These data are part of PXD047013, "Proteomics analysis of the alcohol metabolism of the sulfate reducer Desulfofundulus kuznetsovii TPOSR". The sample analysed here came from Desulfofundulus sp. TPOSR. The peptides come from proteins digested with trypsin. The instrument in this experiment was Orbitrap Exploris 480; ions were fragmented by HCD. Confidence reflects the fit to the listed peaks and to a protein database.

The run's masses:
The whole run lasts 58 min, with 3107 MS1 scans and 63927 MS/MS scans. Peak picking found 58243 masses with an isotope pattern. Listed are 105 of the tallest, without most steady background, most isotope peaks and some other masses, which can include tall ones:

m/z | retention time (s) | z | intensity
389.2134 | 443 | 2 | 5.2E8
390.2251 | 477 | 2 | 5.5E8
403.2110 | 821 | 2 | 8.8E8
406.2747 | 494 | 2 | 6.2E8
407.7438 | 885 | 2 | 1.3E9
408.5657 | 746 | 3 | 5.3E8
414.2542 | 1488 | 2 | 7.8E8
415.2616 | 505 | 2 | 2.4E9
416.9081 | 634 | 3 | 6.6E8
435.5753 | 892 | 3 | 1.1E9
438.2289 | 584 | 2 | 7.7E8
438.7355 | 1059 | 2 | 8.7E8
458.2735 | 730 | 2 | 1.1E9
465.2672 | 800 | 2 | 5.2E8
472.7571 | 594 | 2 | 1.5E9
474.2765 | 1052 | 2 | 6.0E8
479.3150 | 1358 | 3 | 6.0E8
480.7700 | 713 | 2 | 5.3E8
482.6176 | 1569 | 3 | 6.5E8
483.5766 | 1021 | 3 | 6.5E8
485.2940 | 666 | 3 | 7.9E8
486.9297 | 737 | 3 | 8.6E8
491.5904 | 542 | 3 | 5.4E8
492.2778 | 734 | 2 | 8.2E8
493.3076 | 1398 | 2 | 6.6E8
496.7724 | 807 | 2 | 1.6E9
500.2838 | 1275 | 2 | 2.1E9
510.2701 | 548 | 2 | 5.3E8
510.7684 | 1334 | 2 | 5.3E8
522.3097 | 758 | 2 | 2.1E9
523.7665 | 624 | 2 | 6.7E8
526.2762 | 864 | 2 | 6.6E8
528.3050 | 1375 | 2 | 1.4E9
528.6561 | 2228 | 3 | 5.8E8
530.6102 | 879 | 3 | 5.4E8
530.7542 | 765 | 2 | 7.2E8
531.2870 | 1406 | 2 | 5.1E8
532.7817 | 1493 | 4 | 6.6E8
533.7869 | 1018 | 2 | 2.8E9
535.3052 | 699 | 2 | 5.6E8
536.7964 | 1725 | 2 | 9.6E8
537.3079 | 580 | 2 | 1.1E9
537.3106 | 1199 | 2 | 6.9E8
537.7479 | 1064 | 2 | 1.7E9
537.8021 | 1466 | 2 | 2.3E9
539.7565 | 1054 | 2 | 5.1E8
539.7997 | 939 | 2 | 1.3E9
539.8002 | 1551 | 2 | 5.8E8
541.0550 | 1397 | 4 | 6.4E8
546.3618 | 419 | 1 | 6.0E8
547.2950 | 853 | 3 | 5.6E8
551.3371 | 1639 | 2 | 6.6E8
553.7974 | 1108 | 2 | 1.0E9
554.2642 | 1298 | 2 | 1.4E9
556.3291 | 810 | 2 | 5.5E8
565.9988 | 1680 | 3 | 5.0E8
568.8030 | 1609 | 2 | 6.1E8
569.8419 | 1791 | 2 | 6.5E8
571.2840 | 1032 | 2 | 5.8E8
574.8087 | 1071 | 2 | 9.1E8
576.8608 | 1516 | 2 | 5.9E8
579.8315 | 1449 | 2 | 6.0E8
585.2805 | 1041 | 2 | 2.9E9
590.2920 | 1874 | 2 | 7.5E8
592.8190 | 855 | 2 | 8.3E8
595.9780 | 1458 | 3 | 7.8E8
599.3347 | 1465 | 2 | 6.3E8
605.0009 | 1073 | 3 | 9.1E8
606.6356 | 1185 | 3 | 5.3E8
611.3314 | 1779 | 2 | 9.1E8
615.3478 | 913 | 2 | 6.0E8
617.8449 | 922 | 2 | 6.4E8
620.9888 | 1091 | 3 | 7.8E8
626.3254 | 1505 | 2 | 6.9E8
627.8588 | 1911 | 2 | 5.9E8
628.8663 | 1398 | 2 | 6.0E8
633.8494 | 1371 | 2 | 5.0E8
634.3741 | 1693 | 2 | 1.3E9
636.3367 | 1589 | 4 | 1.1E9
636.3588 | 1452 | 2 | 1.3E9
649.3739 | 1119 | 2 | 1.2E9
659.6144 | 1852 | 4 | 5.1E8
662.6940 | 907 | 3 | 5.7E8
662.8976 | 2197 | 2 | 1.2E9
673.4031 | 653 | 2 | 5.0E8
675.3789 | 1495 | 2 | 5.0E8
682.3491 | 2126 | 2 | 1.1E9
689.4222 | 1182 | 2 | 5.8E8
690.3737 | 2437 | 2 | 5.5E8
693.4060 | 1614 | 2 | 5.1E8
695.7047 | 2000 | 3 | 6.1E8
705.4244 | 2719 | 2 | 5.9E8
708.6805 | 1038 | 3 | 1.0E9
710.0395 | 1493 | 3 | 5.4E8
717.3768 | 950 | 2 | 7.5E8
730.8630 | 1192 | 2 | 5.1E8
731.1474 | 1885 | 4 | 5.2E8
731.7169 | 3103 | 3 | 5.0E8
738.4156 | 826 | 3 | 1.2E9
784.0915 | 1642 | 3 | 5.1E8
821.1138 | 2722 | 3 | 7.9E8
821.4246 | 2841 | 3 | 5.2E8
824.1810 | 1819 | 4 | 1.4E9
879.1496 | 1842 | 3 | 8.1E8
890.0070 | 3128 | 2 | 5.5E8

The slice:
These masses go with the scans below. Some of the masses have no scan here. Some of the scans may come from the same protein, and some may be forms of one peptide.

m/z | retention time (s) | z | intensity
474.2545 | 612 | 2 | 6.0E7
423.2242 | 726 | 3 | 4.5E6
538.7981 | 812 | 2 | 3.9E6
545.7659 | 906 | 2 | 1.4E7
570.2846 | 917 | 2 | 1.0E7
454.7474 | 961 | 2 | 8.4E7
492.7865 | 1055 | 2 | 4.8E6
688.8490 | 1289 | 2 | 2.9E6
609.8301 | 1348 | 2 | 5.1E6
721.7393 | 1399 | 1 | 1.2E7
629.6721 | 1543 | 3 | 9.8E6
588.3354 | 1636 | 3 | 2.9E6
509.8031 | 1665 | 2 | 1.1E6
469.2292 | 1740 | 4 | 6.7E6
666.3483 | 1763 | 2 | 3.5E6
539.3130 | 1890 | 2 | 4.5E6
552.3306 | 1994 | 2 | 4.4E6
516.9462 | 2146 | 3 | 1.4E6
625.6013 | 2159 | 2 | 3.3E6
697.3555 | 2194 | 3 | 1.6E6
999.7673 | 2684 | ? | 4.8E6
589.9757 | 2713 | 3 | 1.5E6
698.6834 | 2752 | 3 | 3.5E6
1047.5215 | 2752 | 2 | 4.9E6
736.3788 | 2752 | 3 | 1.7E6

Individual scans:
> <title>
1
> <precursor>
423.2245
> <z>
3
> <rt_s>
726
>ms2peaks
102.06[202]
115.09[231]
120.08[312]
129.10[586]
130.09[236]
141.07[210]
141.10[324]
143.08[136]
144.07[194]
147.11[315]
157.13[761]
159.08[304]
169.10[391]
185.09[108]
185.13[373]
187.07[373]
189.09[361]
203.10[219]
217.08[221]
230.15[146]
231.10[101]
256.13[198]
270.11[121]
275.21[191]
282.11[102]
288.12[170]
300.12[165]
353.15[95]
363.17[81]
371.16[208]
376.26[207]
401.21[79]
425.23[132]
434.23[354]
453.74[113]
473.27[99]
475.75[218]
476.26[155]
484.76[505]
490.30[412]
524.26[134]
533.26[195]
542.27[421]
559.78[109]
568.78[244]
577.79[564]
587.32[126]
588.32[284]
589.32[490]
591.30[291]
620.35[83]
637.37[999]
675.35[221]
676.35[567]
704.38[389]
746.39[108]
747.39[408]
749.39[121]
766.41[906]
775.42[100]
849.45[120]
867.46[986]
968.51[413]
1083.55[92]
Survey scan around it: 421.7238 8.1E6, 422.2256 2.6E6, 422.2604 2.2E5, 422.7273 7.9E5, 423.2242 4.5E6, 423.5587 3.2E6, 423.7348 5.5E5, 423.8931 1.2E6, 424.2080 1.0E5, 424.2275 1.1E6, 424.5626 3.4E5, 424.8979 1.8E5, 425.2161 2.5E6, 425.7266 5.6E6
Interpretation: IAN[Deamidated]TTEFNTKK
Confidence: 99%
Other contenders: -
Identified fragments:
  102.06 imm E
  120.08 imm F
  129.10 y1-H2O
  130.09 y1-NH3
  147.11 y1
  157.13 a2
  159.08 int. AN[Deamidated]-CO
  185.09 int. TT-H2O
  185.13 b2
  187.07 int. AN[Deamidated]
  189.09 int. N[Deamidated]T-CO
  203.10 int. TT
  217.08 int. N[Deamidated]T
  230.15 int. TK
  231.10 int. TE
  270.11 int. AN[Deamidated]T-H2O
  275.21 y2
  288.12 int. AN[Deamidated]T
  363.17 int. FNT
  376.26 y3
  425.23 y7-H2O++
  434.23 y7++
  473.27 y4-NH3
  475.75 y8-H2O++
  484.76 y8++
  490.30 y4
  533.26 y9-H2O++
  542.27 y9++
  568.78 y10-H2O++
  577.79 y10++
  620.35 y5-NH3
  637.37 y5
  749.39 y6-NH3
  766.41 y6
  849.45 y7-H2O
  867.46 y7
  968.51 y8

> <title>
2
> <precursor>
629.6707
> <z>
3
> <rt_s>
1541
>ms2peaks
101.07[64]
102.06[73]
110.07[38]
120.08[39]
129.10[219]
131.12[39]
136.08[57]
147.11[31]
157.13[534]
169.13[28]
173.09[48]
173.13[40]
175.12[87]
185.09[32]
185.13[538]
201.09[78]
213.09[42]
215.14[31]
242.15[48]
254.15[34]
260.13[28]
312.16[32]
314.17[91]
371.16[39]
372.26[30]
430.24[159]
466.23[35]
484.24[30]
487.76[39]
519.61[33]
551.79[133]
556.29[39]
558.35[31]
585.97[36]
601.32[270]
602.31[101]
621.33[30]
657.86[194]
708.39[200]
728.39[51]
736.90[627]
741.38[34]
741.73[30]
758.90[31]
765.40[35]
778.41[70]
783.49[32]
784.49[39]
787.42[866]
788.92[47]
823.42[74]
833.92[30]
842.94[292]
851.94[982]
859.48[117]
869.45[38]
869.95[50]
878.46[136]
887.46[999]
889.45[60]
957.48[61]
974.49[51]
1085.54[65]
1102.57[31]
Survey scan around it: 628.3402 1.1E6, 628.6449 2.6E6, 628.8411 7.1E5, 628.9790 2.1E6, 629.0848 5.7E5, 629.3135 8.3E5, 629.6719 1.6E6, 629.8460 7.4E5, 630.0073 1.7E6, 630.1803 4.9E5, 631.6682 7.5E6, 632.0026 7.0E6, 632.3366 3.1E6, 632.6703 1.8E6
Interpretation: IAETGTLVQDATEINRR
Confidence: 99%
Other contenders: -
Identified fragments:
  101.07 imm Q
  102.06 imm E
  157.13 a2
  173.09 int. AT
  175.12 y1
  185.13 b2
  201.09 int. AE
  215.14 int. TL
  260.13 int. TGT
  314.17 b3
  430.24 y7++
  487.76 y8++
  551.79 y9++
  558.35 y4
  601.32 y10++
  657.86 y11++
  708.39 y12++
  728.39 y13-NH3++
  736.90 y13++
  778.41 y14-H2O++
  787.42 y14++
  842.94 y15-H2O++
  851.94 y15++
  859.48 y7
  878.46 y16-H2O++
  887.46 y16++
  957.48 y8-NH3
  1085.54 y9-NH3
  1102.57 y9

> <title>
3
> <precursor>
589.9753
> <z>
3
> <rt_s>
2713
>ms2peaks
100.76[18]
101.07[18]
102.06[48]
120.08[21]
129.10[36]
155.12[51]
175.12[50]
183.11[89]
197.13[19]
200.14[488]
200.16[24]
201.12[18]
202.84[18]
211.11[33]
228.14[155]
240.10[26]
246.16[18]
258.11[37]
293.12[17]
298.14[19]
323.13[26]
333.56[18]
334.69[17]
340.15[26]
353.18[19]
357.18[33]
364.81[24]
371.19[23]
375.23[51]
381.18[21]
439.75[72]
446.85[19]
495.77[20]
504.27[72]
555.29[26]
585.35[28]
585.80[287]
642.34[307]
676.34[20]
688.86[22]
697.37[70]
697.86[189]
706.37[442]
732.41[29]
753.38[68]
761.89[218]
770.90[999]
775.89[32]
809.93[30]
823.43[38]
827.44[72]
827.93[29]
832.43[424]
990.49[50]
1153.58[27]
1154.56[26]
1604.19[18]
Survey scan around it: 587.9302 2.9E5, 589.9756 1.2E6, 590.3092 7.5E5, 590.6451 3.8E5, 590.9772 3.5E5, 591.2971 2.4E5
Interpretation: NLEQLYEEFVTRAR
Confidence: 99%
Other contenders: -
Identified fragments:
  101.07 imm Q
  102.06 imm E
  120.08 imm F
  175.12 y1
  183.11 int. VT-H2O
  200.14 a2
  201.12 int. VT
  211.11 b2-NH3
  228.14 b2
  240.10 int. EQ-H2O
  246.16 y2
  258.11 int. EQ
  340.15 b3-NH3
  353.18 int. LEQ-H2O
  357.18 b3
  371.19 int. LEQ
  375.23 y6++
  439.75 y7++
  504.27 y8++
  585.35 y5-NH3
  585.80 y9++
  642.34 y10++
  697.37 y11-H2O++
  697.86 y11-NH3++
  706.37 y11++
  761.89 b12++
  770.90 y12++
  827.44 y13++
  1153.58 y9-NH3

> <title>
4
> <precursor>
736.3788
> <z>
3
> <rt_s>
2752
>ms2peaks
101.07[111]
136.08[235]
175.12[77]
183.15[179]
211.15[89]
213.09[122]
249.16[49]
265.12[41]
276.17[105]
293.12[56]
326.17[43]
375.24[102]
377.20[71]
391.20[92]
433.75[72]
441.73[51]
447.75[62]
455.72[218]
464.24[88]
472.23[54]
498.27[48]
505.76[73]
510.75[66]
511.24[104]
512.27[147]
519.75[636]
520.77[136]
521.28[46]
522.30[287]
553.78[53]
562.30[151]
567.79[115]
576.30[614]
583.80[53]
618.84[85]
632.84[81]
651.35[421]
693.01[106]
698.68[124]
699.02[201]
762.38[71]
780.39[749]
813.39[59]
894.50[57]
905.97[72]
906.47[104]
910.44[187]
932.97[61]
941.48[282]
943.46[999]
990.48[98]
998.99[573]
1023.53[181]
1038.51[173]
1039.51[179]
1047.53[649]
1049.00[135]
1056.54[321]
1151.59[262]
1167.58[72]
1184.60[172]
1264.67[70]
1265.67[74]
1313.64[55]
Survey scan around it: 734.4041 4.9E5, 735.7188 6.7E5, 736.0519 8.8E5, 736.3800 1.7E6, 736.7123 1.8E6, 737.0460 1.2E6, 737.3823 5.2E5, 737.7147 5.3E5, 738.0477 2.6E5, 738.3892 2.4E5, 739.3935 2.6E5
Interpretation: LPDANRNLEQLYEEFVTR
Confidence: 99%
Other contenders: -
Identified fragments:
  101.07 imm Q
  136.08 imm Y
  175.12 y1
  183.15 a2
  211.15 b2
  213.09 int. PD
  265.12 int. YE-CO
  276.17 y2
  293.12 int. YE
  326.17 b3
  375.24 y3
  391.20 b7++
  447.75 b8++
  472.23 y7++
  512.27 b9++
  522.30 y4
  567.79 b10-NH3++
  576.30 b10++
  583.80 y9-H2O++
  632.84 b11++
  651.35 y5
  698.68 y17+++
  699.02 y17+++ M+1
  762.38 y6-H2O
  780.39 y6
  894.50 b8
  905.97 y14++
  906.47 y14++ M+1
  932.97 y15-NH3++
  941.48 y15++
  943.46 y7
  990.48 y16-NH3++
  998.99 y16++
  1023.53 b9
  1039.51 y8-NH3
  1047.53 y17++
  1056.54 y8
  1151.59 b10
  1167.58 y9-NH3
  1184.60 y9
  1264.67 b11
  1265.67 b11 M+1
  1313.64 y10

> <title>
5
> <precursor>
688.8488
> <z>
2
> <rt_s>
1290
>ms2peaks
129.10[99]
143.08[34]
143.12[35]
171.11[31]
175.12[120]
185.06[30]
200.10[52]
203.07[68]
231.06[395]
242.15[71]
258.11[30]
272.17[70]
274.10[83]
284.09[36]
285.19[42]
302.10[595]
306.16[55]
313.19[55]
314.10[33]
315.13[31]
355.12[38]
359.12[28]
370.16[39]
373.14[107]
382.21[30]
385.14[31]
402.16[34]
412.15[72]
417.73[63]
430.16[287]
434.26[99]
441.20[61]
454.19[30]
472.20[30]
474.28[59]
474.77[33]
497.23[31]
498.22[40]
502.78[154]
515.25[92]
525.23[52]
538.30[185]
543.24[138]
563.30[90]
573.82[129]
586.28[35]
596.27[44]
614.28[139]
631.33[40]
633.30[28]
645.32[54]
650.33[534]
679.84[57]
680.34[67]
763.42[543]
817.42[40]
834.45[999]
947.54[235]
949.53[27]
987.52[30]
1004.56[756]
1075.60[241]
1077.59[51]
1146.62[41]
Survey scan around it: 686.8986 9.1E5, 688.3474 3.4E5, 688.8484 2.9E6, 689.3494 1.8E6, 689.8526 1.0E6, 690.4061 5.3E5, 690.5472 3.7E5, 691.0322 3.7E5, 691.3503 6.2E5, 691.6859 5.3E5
Interpretation: DDAAGLAISEKMR
Confidence: 99%
Other contenders: -
Identified fragments:
  143.08 int. AA
  143.12 int. GL-CO
  171.11 int. GL
  175.12 y1
  200.10 int. AAG
  203.07 a2
  231.06 b2
  242.15 int. AGL
  258.11 int. DAA
  274.10 a3
  284.09 b3-H2O
  302.10 b3
  306.16 y2
  313.19 int. AAGL
  315.13 int. DAAG
  355.12 b4-H2O
  373.14 b4
  382.21 y6++
  402.16 a5
  412.15 b5-H2O
  417.73 y7++
  430.16 b5
  434.26 y3
  474.28 y8++
  502.78 y9++
  515.25 a6
  525.23 b6-H2O
  538.30 y10++
  543.24 b6
  563.30 y4
  573.82 y11++
  596.27 b7-H2O
  614.28 b7
  631.33 y12++
  633.30 y5-NH3
  650.33 y5
  679.84 p-H2O++
  680.34 p-H2O++ M+1
  763.42 y6
  817.42 y7-NH3
  834.45 y7
  947.54 y8
  1004.56 y9
  1075.60 y10

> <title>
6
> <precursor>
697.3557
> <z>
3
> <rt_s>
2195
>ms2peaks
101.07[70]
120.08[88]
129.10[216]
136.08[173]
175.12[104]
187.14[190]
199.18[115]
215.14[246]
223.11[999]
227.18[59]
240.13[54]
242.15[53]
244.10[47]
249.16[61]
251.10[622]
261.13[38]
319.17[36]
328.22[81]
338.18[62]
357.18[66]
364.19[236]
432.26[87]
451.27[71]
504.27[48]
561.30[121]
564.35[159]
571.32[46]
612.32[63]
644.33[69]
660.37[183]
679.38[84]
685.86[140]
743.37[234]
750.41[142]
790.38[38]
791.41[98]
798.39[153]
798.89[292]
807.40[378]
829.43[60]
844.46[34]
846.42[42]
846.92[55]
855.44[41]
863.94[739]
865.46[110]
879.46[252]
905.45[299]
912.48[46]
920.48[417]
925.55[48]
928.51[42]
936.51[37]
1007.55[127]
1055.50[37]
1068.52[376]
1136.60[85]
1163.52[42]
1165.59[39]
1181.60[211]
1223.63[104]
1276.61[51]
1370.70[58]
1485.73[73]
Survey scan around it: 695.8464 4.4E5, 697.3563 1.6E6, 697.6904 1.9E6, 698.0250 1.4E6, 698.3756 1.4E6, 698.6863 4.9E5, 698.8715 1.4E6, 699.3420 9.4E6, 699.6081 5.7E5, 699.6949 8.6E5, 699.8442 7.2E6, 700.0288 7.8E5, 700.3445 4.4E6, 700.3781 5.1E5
Interpretation: SYILQDFSEKEADIIYR
Confidence: 99%
Other contenders: -
Identified fragments:
  101.07 imm Q
  120.08 imm F
  136.08 imm Y
  175.12 y1
  199.18 int. IL-CO
  223.11 a2
  227.18 int. IL
  242.15 int. LQ
  244.10 int. QD
  251.10 b2
  338.18 y2
  357.18 int. LQD
  364.19 b3
  451.27 y3
  564.35 y4
  612.32 y10++
  679.38 y5
  685.86 y11++
  743.37 y12++
  750.41 y6
  798.39 y13-H2O++
  798.89 y13-NH3++
  807.40 y13++
  855.44 y14-NH3++
  863.94 y14++
  879.46 y7
  920.48 y15++
  1007.55 y8
  1136.60 y9
  1223.63 y10
  1370.70 y11
  1485.73 y12

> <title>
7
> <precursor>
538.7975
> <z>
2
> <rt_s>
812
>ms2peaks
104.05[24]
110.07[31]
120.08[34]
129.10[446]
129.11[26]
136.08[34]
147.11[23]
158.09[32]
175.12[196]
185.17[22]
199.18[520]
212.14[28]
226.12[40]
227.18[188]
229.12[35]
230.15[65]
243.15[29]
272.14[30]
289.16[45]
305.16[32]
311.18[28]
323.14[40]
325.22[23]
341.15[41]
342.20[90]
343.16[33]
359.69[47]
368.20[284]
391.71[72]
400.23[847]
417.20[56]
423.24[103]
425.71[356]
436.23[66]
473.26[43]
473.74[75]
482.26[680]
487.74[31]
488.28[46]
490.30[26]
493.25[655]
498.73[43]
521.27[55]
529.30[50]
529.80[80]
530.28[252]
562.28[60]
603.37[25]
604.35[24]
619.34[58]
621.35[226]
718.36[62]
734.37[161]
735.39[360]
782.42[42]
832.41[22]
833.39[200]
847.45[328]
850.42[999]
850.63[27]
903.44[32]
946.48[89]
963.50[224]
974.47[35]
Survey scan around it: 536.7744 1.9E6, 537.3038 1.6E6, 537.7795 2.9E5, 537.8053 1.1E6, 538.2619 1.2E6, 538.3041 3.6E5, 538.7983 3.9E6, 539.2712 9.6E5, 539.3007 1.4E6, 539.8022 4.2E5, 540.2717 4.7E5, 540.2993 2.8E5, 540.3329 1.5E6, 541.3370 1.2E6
Interpretation: ILDNKGFNR
Confidence: 99%
Other contenders: -
Identified fragments:
  120.08 imm F
  129.11 imm R
  158.09 y1-NH3
  175.12 y1
  199.18 a2
  227.18 b2
  229.12 int. LD
  243.15 int. NK
  272.14 y2-NH3
  289.16 y2
  311.18 y5++
  342.20 b3
  343.16 int. LDN
  359.69 y6-NH3++
  368.20 y6++
  417.20 y7-NH3++
  425.71 y7++
  436.23 y3
  473.26 y8-H2O++
  473.74 y8-NH3++
  482.26 y8++
  493.25 y4
  529.80 p-H2O++
  530.28 p-NH3++
  621.35 y5
  718.36 y6-NH3
  735.39 y6
  832.41 y7-H2O
  833.39 y7-NH3
  850.42 y7
  946.48 y8-NH3
  963.50 y8

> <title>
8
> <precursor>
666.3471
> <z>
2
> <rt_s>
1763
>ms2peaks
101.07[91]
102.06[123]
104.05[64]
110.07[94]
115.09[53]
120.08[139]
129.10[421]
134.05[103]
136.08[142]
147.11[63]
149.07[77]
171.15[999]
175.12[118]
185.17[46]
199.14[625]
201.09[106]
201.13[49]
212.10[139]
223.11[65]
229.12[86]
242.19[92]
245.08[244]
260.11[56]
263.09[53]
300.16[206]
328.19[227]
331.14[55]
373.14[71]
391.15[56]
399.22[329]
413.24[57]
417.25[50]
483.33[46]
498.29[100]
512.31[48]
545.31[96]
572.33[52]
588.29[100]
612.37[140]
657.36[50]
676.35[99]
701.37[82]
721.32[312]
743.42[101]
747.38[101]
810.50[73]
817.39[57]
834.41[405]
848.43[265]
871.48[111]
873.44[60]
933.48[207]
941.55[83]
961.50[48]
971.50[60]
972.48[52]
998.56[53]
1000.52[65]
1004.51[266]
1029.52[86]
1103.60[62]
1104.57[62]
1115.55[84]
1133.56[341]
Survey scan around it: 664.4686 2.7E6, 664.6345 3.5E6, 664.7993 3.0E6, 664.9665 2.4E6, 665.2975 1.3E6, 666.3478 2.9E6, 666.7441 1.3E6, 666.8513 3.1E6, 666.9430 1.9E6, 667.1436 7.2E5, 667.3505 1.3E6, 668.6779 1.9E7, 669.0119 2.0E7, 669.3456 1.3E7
Interpretation: VVEAVLKAMQED
Confidence: 99%
Other contenders: -
Identified fragments:
  101.07 imm Q
  102.06 imm E
  104.05 imm M
  134.05 y1
  171.15 a2
  199.14 b2
  201.09 int. EA
  201.13 int. VE-CO
  229.12 int. VE
  242.19 int. LK
  245.08 y2-H2O
  260.11 int. MQ
  263.09 y2
  300.16 int. VEA
  328.19 b3
  331.14 int. AMQ
  373.14 y3-H2O
  391.15 y3
  399.22 b4
  413.24 int. EAVL
  498.29 b5
  721.32 y6
  834.41 y7
  933.48 y8
  941.55 b9
  1004.51 y9
  1115.55 y10-H2O
  1133.56 y10

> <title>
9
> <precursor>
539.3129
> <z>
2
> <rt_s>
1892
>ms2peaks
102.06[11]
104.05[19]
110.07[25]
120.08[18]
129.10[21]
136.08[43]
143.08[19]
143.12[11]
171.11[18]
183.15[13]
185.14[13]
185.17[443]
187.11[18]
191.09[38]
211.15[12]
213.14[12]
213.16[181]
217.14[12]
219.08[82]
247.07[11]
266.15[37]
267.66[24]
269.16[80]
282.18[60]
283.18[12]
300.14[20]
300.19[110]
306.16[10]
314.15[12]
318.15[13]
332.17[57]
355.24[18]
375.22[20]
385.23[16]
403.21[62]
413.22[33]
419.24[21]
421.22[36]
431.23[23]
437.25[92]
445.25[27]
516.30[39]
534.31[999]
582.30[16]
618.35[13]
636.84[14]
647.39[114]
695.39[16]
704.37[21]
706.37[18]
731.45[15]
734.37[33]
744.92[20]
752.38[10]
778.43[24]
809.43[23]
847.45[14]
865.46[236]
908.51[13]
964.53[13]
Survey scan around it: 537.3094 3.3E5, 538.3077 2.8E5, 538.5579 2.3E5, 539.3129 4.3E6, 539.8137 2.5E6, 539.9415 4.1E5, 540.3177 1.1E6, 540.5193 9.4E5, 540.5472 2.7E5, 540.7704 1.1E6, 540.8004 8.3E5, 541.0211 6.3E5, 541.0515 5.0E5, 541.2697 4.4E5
Interpretation: LVSMLPPAHL
Confidence: 99%
Other contenders: -
Identified fragments:
  104.05 imm M
  110.07 imm H
  183.15 int. LP-CO
  185.17 a2
  187.11 int. VS
  191.09 int. SM-CO
  211.15 int. LP
  213.16 b2
  219.08 int. SM
  266.15 int. PPA
  267.66 y5++
  269.16 y2
  282.18 b3-H2O
  300.14 int. VSM-H2O
  300.19 b3
  306.16 int. PAH
  314.15 int. SML-H2O
  318.15 int. VSM
  332.17 int. SML
  413.22 b4-H2O
  419.24 y4-H2O
  431.23 b4
  437.25 y4
  534.31 y5
  647.39 y6
  778.43 y7
  847.45 y8-H2O
  865.46 y8
  964.53 y9

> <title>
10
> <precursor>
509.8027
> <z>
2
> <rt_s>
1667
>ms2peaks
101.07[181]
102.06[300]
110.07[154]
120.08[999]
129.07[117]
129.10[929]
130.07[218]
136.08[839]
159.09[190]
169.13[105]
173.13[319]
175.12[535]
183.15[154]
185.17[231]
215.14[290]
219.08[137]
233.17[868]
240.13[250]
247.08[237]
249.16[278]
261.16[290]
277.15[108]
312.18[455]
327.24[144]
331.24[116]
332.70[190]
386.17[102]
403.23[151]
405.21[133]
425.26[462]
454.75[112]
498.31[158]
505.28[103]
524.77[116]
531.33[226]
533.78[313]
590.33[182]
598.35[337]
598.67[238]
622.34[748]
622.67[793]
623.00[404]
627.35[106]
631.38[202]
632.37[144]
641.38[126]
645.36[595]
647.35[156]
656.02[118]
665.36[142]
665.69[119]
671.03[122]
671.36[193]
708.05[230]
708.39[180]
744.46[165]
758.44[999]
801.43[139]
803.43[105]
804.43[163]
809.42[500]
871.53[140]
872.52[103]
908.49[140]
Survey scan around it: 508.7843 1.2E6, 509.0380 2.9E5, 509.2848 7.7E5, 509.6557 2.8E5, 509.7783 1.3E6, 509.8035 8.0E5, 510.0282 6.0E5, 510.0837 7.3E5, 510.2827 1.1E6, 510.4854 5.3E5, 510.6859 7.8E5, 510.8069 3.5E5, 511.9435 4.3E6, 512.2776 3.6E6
Interpretation: FLIGEQALK
Confidence: 95%
Other contenders: -
Identified fragments:
  101.07 imm Q
  102.06 imm E
  120.08 imm F
  129.10 y1-H2O
  233.17 a2
  261.16 b2
  331.24 y3
  386.17 int. GEQA
  627.35 y6-H2O
  645.36 y6
  758.44 y7
  871.53 y8
Looks chimeric with: KVVWQESLGTVYDKVER (4+, m/z 509.78): y1 175.12, b3 327.24, y3 403.23, y4 531.33, b5 641.38, y6 809.42, y7 908.49

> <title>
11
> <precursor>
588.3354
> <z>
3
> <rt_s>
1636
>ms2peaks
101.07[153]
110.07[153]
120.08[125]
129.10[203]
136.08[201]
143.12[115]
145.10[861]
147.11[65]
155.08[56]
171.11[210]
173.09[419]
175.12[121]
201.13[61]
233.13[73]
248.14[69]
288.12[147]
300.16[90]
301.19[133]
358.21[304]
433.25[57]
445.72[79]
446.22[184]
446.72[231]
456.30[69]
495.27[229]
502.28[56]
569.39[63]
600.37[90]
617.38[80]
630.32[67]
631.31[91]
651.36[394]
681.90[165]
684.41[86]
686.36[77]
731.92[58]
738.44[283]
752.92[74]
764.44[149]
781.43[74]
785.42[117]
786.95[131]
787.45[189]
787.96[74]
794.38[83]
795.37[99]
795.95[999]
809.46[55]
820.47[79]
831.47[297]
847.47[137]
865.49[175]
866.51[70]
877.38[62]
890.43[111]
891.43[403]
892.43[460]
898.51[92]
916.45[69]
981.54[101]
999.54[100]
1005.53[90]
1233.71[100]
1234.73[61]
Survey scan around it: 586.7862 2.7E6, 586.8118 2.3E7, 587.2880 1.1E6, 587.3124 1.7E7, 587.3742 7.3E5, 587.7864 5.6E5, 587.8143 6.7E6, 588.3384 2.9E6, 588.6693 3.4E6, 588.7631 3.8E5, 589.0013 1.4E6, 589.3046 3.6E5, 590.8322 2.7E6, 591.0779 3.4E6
Interpretation: TADIERVLTIGVHGPGK
Confidence: 99%
Other contenders: -
Identified fragments:
  110.07 imm H
  129.10 y1-H2O
  143.12 int. IG-CO
  145.10 a2
  147.11 y1
  155.08 b2-H2O
  171.11 int. IG
  173.09 b2
  248.14 y5++
  288.12 b3
  300.16 int. ADI
  301.19 y3
  358.21 y4
  433.25 y9++
  495.27 y5
  617.38 y12++
  651.36 y7
  681.90 y13++
  738.44 y14++
  764.44 y8
  785.42 b7
  786.95 y15-H2O++
  787.45 y15-NH3++
  795.95 y15++
  831.47 y16++
  865.49 y9
  898.51 b8
  981.54 b9-H2O
  999.54 b9

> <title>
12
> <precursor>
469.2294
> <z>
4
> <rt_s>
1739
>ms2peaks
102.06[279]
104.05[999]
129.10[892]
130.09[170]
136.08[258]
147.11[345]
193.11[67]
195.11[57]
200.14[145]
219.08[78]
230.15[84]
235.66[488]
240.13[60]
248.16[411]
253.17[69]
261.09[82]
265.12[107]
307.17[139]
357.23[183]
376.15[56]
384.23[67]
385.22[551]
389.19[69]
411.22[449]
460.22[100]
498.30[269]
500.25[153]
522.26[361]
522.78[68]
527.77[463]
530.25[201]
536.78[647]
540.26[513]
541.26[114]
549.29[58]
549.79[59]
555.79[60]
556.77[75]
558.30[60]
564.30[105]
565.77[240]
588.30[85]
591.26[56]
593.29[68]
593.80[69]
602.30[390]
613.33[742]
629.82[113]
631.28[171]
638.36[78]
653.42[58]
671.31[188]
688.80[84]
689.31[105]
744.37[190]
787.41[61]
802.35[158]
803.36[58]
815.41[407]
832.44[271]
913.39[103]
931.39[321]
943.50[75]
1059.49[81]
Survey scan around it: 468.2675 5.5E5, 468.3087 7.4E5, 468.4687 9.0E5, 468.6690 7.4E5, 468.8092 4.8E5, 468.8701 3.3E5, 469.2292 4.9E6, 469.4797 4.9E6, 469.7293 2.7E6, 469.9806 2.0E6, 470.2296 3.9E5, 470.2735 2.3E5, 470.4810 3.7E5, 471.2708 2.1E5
Interpretation: unassigned

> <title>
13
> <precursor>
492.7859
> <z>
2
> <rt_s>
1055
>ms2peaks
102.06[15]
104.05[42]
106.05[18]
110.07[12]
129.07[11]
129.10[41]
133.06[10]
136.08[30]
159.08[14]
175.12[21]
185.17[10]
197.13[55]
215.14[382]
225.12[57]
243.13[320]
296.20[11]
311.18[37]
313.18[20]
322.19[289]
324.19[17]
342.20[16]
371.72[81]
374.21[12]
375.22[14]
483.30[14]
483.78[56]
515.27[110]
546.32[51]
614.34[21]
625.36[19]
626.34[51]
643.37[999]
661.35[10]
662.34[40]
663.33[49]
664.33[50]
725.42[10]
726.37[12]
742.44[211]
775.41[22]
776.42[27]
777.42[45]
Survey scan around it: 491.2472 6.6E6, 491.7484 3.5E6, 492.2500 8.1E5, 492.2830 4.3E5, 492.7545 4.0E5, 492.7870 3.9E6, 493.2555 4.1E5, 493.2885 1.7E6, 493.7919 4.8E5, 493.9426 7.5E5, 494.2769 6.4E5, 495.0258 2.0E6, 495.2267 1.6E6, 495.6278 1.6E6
Interpretation: EIVPGRWK
Confidence: 90%
Other contenders: -
Identified fragments:
  102.06 a1
  129.10 y1-H2O
  197.13 int. VP
  215.14 a2
  225.12 b2-H2O
  243.13 b2
  311.18 int. PGR
  322.19 y5++
  324.19 b3-H2O
  342.20 b3
  371.72 y6++
  483.78 p-H2O++
  546.32 y4
  626.34 y5-NH3
  643.37 y5
  742.44 y6

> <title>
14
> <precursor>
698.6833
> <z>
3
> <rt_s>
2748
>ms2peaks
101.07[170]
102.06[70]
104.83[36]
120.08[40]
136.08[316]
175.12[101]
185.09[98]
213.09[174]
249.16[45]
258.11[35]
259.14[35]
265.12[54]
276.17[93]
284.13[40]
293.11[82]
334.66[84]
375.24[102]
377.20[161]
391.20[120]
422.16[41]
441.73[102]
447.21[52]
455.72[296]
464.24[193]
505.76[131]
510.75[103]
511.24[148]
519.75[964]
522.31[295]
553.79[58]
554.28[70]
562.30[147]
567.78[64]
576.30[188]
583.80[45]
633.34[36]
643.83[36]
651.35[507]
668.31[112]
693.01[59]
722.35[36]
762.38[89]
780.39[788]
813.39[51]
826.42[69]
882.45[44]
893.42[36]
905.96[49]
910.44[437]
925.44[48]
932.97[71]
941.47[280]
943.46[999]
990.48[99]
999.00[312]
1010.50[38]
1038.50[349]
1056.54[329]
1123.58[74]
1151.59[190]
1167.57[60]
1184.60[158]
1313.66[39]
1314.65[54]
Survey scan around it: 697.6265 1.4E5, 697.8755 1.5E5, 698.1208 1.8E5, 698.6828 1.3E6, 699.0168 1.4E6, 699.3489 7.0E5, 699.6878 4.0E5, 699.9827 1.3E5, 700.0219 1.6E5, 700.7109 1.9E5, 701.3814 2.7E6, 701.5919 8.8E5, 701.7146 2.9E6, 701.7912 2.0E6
Compared with scan 4, this peptide measures about 113.09 Da lighter. The peaks in common include scan 4's y5, y6, y7, y8, y9, y14++, y15++ and y16++. Moved by the same mass, divided by the ion's charge: scan 4's b3 to 213.09 (b2 here), b7++ to 334.66 (b6++ here), b8++ to 391.20 (b7++ here), b9 to 910.44 (b8 here), b9++ to 455.72 (b8++ here).
Interpretation: PDANRNLEQLYEEFVTR
Confidence: 99%
Other contenders: -
Identified fragments:
  101.07 imm Q
  102.06 imm E
  120.08 imm F
  136.08 imm Y
  175.12 y1
  185.09 a2
  213.09 b2
  258.11 int. EQ
  259.14 y2-NH3
  265.12 int. YE-CO
  276.17 y2
  284.13 b3
  293.11 int. YE
  334.66 b6++
  375.24 y3
  391.20 b7++
  422.16 int. YEE
  447.21 b8-NH3++
  455.72 b8++
  510.75 b9-H2O++
  511.24 b9-NH3++
  519.75 b9++
  522.31 y4
  567.78 b10-NH3++
  576.30 b10++
  583.80 y9-H2O++
  633.34 y5-H2O
  651.35 y5
  668.31 b6
  693.01 p-NH3+++
  722.35 b12++
  762.38 y6-H2O
  780.39 y6
  882.45 a8
  893.42 b8-NH3
  905.96 y14++
  910.44 b8
  925.44 y7-H2O
  932.97 y15-NH3++
  941.47 y15++
  943.46 y7
  990.48 y16-NH3++
  999.00 y16++
  1010.50 a9
  1038.50 b9
  1056.54 y8
  1151.59 b10
  1167.57 y9-NH3
  1184.60 y9
  1314.65 b11

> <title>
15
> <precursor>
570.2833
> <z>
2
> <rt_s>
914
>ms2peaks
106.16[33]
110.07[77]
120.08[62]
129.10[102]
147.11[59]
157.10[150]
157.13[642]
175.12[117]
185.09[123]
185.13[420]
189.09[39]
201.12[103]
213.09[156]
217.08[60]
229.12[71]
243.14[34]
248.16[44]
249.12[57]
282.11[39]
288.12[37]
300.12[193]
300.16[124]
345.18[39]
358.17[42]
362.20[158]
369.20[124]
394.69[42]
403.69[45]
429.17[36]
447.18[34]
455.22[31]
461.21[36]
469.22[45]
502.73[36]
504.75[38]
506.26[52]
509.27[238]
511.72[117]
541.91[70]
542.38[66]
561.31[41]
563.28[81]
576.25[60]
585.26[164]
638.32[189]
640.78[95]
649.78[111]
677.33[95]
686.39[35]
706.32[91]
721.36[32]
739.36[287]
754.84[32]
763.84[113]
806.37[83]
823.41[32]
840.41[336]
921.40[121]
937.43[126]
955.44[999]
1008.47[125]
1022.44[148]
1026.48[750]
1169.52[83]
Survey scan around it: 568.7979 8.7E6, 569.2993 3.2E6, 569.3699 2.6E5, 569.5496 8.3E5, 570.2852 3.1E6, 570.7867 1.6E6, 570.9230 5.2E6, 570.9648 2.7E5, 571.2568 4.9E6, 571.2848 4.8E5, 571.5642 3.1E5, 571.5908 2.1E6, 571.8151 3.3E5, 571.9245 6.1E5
Compared with scan 1, the neutral mass is about 128.10 Da lighter. The peaks in common include that scan's b2 and y1. Shifted by that mass: that scan's y3 to 248.16 (y2 here), y4 to 362.20 (y3 here), y5 to 509.27 (y4 here), y6 to 638.32 (y5 here), y7 to 739.36 (y6 here).
Interpretation: IAN[Deamidated]TTEFNTK
Confidence: 99%
Other contenders: -
Identified fragments:
  120.08 imm F
  129.10 y1-H2O
  147.11 y1
  157.13 a2
  185.13 b2
  189.09 int. N[Deamidated]T-CO
  217.08 int. N[Deamidated]T
  248.16 y2
  288.12 int. AN[Deamidated]T
  300.16 b3
  345.18 y3-NH3
  362.20 y3
  469.22 y8-H2O++
  509.27 y4
  638.32 y5
  721.36 y6-H2O
  739.36 y6
  840.41 y7
  937.43 y8-H2O
  955.44 y8
  1008.47 y9-H2O
  1026.48 y9

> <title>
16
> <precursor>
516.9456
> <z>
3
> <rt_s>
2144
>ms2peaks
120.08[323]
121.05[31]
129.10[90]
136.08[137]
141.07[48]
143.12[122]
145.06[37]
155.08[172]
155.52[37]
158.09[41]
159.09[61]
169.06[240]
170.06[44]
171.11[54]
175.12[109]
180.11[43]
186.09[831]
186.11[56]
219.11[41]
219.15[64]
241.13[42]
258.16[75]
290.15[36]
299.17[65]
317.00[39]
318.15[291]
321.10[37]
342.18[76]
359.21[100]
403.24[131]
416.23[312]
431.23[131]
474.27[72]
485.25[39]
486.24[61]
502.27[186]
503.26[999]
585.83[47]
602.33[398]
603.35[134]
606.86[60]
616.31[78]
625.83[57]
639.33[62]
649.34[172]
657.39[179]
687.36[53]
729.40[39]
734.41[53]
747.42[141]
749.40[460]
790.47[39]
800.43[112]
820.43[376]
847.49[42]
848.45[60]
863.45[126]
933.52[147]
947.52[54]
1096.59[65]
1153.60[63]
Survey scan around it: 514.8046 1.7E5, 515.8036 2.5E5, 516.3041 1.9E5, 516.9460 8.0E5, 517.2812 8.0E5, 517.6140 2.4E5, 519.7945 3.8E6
Interpretation: GQIPGYLAFVSGPSR
Confidence: 99%
Other contenders: -
Identified fragments:
  120.08 imm F
  136.08 imm Y
  145.06 int. SG
  155.08 int. PG
  158.09 a2
  169.06 b2-NH3
  175.12 y1
  180.11 y3++
  186.09 b2
  219.11 int. AF
  299.17 b3
  318.15 int. PGY
  342.18 y3-NH3
  359.21 y3
  416.23 y4
  431.23 int. IPGY
  485.25 y5-H2O
  502.27 int. PGYLA
  503.26 y5
  602.33 y6
  616.31 b6
  625.83 y12++
  649.34 int. PGYLAF
  729.40 b7
  749.40 y7
  800.43 b8
  820.43 y8
  933.52 y9
  1096.59 y10
  1153.60 y11

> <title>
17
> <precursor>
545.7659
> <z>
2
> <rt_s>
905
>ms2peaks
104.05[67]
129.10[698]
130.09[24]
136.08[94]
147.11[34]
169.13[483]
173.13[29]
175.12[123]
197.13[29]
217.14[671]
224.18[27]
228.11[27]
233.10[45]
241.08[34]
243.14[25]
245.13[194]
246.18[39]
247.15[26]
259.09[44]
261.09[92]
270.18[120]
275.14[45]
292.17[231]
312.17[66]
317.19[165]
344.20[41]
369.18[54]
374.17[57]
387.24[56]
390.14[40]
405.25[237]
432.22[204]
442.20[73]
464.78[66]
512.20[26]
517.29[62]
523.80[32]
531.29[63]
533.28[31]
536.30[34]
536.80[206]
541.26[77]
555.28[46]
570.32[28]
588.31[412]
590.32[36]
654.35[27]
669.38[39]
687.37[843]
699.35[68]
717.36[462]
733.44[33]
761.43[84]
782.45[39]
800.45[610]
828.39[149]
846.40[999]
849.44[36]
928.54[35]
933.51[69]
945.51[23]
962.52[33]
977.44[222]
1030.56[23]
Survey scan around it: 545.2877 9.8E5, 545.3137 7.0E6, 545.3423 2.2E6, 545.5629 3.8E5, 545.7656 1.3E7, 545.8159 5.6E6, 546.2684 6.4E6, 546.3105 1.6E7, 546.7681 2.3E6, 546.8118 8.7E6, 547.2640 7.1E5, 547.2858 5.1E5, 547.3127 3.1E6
Interpretation: LMEEGVDAAR
Confidence: 99%
Other contenders: -
Identified fragments:
  104.05 imm M
  175.12 y1
  217.14 a2
  233.10 int. ME-CO
  241.08 int. EE-H2O
  245.13 b2
  259.09 int. EE
  261.09 int. ME
  317.19 y3
  374.17 b3
  390.14 int. MEE
  432.22 y4
  531.29 y5
  588.31 y6
  699.35 y7-H2O
  717.36 y7
  828.39 y8-H2O
  846.40 y8
  977.44 y9
Looks chimeric with: YKLPTNEVK (2+, m/z 546.31): y1 147.11, y2 246.18, b2 292.17, b3 405.25, y5 590.32, y6 687.37, y7 800.45, b8 945.51

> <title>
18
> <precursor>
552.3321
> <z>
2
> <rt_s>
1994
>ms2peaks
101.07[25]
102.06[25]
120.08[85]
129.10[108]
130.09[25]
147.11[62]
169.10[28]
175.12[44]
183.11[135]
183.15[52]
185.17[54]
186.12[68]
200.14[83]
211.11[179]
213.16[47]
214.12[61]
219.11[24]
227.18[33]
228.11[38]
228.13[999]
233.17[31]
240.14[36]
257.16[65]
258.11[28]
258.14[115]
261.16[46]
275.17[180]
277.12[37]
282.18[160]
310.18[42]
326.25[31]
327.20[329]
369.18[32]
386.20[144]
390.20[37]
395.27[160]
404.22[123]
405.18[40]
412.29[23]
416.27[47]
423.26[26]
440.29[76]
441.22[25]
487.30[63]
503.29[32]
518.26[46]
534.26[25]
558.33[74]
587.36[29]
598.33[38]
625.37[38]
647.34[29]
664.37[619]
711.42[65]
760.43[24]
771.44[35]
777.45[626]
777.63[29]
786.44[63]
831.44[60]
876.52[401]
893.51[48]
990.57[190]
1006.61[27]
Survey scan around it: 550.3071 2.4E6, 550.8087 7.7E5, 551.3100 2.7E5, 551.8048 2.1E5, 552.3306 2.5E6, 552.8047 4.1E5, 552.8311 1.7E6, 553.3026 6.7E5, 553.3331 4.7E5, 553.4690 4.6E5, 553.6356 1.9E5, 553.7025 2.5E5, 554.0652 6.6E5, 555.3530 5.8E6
Interpretation: LNVLLFEQK
Confidence: 90%
Other contenders: -
Identified fragments:
  101.07 imm Q
  102.06 imm E
  120.08 imm F
  129.10 y1-H2O
  130.09 y1-NH3
  147.11 y1
  185.17 int. VL-CO
  186.12 int. NV-CO
  200.14 a2
  211.11 b2-NH3
  213.16 int. VL
  214.12 int. NV
  227.18 int. LL
  228.13 b2
  233.17 int. LF-CO
  257.16 y2-H2O
  258.11 int. EQ
  258.14 y2-NH3
  261.16 int. LF
  275.17 y2
  277.12 int. FE
  310.18 b3-NH3
  326.25 int. VLL
  327.20 b3
  386.20 y3-H2O
  390.20 int. LFE
  404.22 y3
  405.18 int. FEQ
  412.29 a4
  423.26 b4-NH3
  440.29 b4
  503.29 int. LLFE
  518.26 int. LFEQ
  534.26 y4-NH3
  647.34 y5-NH3
  664.37 y5
  760.43 y6-NH3
  777.45 y6
  876.52 y7
  990.57 y8

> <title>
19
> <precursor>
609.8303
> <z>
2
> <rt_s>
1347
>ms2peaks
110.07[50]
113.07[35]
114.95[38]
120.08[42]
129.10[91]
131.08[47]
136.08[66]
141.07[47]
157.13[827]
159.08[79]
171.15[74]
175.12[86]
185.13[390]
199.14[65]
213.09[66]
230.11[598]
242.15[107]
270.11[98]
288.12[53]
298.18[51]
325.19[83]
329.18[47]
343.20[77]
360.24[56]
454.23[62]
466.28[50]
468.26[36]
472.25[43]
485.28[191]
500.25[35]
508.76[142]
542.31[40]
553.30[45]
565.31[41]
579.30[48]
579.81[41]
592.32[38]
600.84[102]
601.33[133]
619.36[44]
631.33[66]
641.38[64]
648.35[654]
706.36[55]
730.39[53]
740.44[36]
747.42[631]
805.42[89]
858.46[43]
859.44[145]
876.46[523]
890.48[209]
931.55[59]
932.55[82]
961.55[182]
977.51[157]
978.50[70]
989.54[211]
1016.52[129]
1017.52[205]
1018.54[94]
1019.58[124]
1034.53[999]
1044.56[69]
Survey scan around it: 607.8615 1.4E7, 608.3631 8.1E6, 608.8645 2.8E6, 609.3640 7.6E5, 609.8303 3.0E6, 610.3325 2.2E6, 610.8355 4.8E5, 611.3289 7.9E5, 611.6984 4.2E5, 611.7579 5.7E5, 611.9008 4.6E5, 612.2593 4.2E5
Interpretation: ALGTEVYRVPN
Confidence: 99%
Other contenders: -
Identified fragments:
  131.08 int. GT-CO
  136.08 imm Y
  141.07 int. GT-H2O
  157.13 a2
  159.08 int. GT
  185.13 b2
  213.09 y2-NH3
  230.11 y2
  242.15 b3
  270.11 int. GTE-H2O
  288.12 int. GTE
  325.19 b4-H2O
  329.18 y3
  343.20 b4
  454.23 b5-H2O
  468.26 y4-NH3
  472.25 b5
  485.28 y4
  508.76 y9-H2O++
  553.30 b6-H2O
  565.31 y10-H2O++
  631.33 y5-NH3
  648.35 y5
  730.39 y6-NH3
  747.42 y6
  859.44 y7-NH3
  876.46 y7
  890.48 b8
  961.55 a9
  977.51 y8
  989.54 b9
  1016.52 y9-H2O
  1034.53 y9

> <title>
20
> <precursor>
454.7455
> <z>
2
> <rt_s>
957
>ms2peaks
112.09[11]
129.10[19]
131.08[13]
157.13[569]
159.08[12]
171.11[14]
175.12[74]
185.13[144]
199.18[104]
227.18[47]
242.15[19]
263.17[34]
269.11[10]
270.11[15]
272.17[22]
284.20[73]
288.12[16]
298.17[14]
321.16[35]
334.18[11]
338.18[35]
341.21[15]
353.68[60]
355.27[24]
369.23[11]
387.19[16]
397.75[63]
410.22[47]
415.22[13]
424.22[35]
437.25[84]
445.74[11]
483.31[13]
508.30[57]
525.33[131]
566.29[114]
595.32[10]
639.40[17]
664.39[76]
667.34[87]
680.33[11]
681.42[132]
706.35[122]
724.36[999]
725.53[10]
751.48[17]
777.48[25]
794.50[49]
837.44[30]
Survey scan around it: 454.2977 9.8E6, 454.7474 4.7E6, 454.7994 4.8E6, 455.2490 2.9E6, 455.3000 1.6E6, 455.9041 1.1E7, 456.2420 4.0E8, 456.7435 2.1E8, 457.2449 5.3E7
Against scan 19, this peptide measures about 310.17 Da lighter. Recurring here: that scan's b2 and b3. Moved by the same mass: scan 19's y4 to 175.12 (y1 here), y5 to 338.18 (y2 here), y6 to 437.25 (y3 here), y7 to 566.29 (y4 here), y8 to 667.34 (y5 here).
Interpretation: ALGTEVYR
Confidence: 99%
Other contenders: -
Identified fragments:
  112.09 imm R-NH3
  131.08 int. GT-CO
  157.13 a2
  159.08 int. GT
  171.11 int. LG
  175.12 y1
  185.13 b2
  242.15 b3
  270.11 int. GTE-H2O
  288.12 int. GTE
  321.16 y2-NH3
  334.18 y5++
  338.18 y2
  353.68 y6-H2O++
  387.19 int. GTEV
  410.22 y7-H2O++
  437.25 y3
  445.74 p-H2O++
  566.29 y4
  667.34 y5
  706.35 y6-H2O
  724.36 y6
  837.44 y7
Looks chimeric with: ILGVPRPR (2+, m/z 454.30): b2 227.18, y2 272.17, b3 284.20, y4 525.33, y6 681.42, y7 794.50

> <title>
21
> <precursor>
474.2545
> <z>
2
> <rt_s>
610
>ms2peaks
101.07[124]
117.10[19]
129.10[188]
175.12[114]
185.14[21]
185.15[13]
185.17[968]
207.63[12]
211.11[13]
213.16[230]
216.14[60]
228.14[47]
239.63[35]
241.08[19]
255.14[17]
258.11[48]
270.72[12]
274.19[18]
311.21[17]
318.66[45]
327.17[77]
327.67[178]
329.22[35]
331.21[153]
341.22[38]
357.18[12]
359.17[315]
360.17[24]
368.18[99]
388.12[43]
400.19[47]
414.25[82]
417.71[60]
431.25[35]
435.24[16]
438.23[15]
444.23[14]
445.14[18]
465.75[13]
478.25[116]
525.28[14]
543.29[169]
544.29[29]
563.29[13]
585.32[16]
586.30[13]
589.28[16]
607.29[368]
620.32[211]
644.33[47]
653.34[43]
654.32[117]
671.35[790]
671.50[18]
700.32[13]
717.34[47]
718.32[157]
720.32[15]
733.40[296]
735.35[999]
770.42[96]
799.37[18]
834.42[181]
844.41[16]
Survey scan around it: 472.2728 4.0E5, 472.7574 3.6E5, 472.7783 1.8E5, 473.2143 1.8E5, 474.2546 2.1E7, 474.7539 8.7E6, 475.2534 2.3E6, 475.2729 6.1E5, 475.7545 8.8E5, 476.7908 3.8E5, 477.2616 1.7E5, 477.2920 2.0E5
Interpretation: LVQEM[Oxidation]GVR
Confidence: 99%
Other contenders: -
Identified fragments:
  101.07 imm Q
  175.12 y1
  185.17 a2
  207.63 y4-CH4SO++
  213.16 b2
  228.14 int. VQ
  239.63 y4++
  258.11 int. QE
  274.19 y2
  331.21 y3
  341.22 b3
  359.17 y6-H2O++
  368.18 y6++
  414.25 y4-CH4SO
  417.71 y7++
  478.25 y4
  543.29 y5-CH4SO
  589.28 y5-H2O
  607.29 y5
  671.35 y6-CH4SO
  717.34 y6-H2O
  718.32 y6-NH3
  735.35 y6
  770.42 y7-CH4SO
  834.42 y7
Looks chimeric with: SKIGQYPR (2+, m/z 474.77): b2 216.14, b3 329.22, y3 435.24, y5 620.32, y6 733.40

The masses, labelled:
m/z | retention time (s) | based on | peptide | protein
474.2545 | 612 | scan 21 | LVQEM[Oxidation]GVR | L-lactate dehydrogenase complex protein LldG (A0A1M6B7G7)
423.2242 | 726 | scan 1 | IAN[Deamidated]TTEFNTKK | Flagellin (A0A1M6K292)
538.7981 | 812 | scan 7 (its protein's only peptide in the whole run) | ILDNKGFNR | 4Fe-4S ferredoxin-type domain-containing protein (A0A6N7IMA7) (rests on one peptide)
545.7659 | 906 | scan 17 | LMEEGVDAAR | Phosphoesterase RecJ domain-containing protein (A0A1M6B4V9)
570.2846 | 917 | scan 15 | IAN[Deamidated]TTEFNTK | Flagellin (A0A1M6K292)
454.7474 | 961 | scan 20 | ALGTEVYR | L-lactate dehydrogenase complex protein LldG (A0A1M6B7G7)
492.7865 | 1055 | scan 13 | EIVPGRWK | Phosphoesterase RecJ domain-containing protein (A0A1M6B4V9)
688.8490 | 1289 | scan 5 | DDAAGLAISEKMR | Flagellin (A0A1M6K292)
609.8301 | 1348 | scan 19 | ALGTEVYRVPN | L-lactate dehydrogenase complex protein LldG (A0A1M6B7G7)
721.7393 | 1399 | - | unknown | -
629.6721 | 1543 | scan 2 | IAETGTLVQDATEINRR | L-lactate dehydrogenase complex protein LldG (A0A1M6B7G7)
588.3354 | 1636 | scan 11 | TADIERVLTIGVHGPGK | L-lactate dehydrogenase complex protein LldG (A0A1M6B7G7)
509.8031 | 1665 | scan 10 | FLIGEQALK | Phosphoesterase RecJ domain-containing protein (A0A1M6B4V9)
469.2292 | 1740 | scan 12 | unknown | -
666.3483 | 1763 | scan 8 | VVEAVLKAMQED | Phosphoesterase RecJ domain-containing protein (A0A1M6B4V9)
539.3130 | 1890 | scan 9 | LVSMLPPAHL | L-lactate dehydrogenase complex protein LldG (A0A1M6B7G7)
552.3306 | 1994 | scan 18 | LNVLLFEQK | Phosphoesterase RecJ domain-containing protein (A0A1M6B4V9)
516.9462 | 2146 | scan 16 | GQIPGYLAFVSGPSR | L-lactate dehydrogenase complex protein LldG (A0A1M6B7G7)
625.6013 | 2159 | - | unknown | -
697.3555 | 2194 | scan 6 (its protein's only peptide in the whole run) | SYILQDFSEKEADIIYR | Transposase (A0A6N7IUT4) (rests on one peptide)
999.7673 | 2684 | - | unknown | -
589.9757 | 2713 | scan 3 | NLEQLYEEFVTRAR | L-lactate dehydrogenase complex protein LldG (A0A1M6B7G7)
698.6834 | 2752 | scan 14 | PDANRNLEQLYEEFVTR | L-lactate dehydrogenase complex protein LldG (A0A1M6B7G7)
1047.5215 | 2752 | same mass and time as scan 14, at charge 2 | PDANRNLEQLYEEFVTR | L-lactate dehydrogenase complex protein LldG (A0A1M6B7G7)
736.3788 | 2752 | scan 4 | LPDANRNLEQLYEEFVTR | L-lactate dehydrogenase complex protein LldG (A0A1M6B7G7)

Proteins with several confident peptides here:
- Scans 1, 5 and 15: 3 peptides of Flagellin (SAMN02745219_02768, A0A1M6K292, Desulfofundulus thermosubterraneus). These scans cover residues 41-53 and 124-134 of its 399 residues.
- Scans 2, 3, 4, 9, 11, 14, 16, 19, 20 and 21: 10 peptides of L-lactate dehydrogenase complex protein LldG (SAMN02745219_00335, A0A1M6B7G7, Desulfofundulus thermosubterraneus). These scans cover residues 8-38, 49-56, 105-131 and 154-185 of its 199 residues.
- Scans 8, 10, 13, 17 and 18: 5 peptides of Phosphoesterase RecJ domain-containing protein (SAMN02745219_00309, A0A1M6B4V9, Desulfofundulus thermosubterraneus). These scans cover residues 68-76, 181-199, 263-270 and 312-323 of its 323 residues.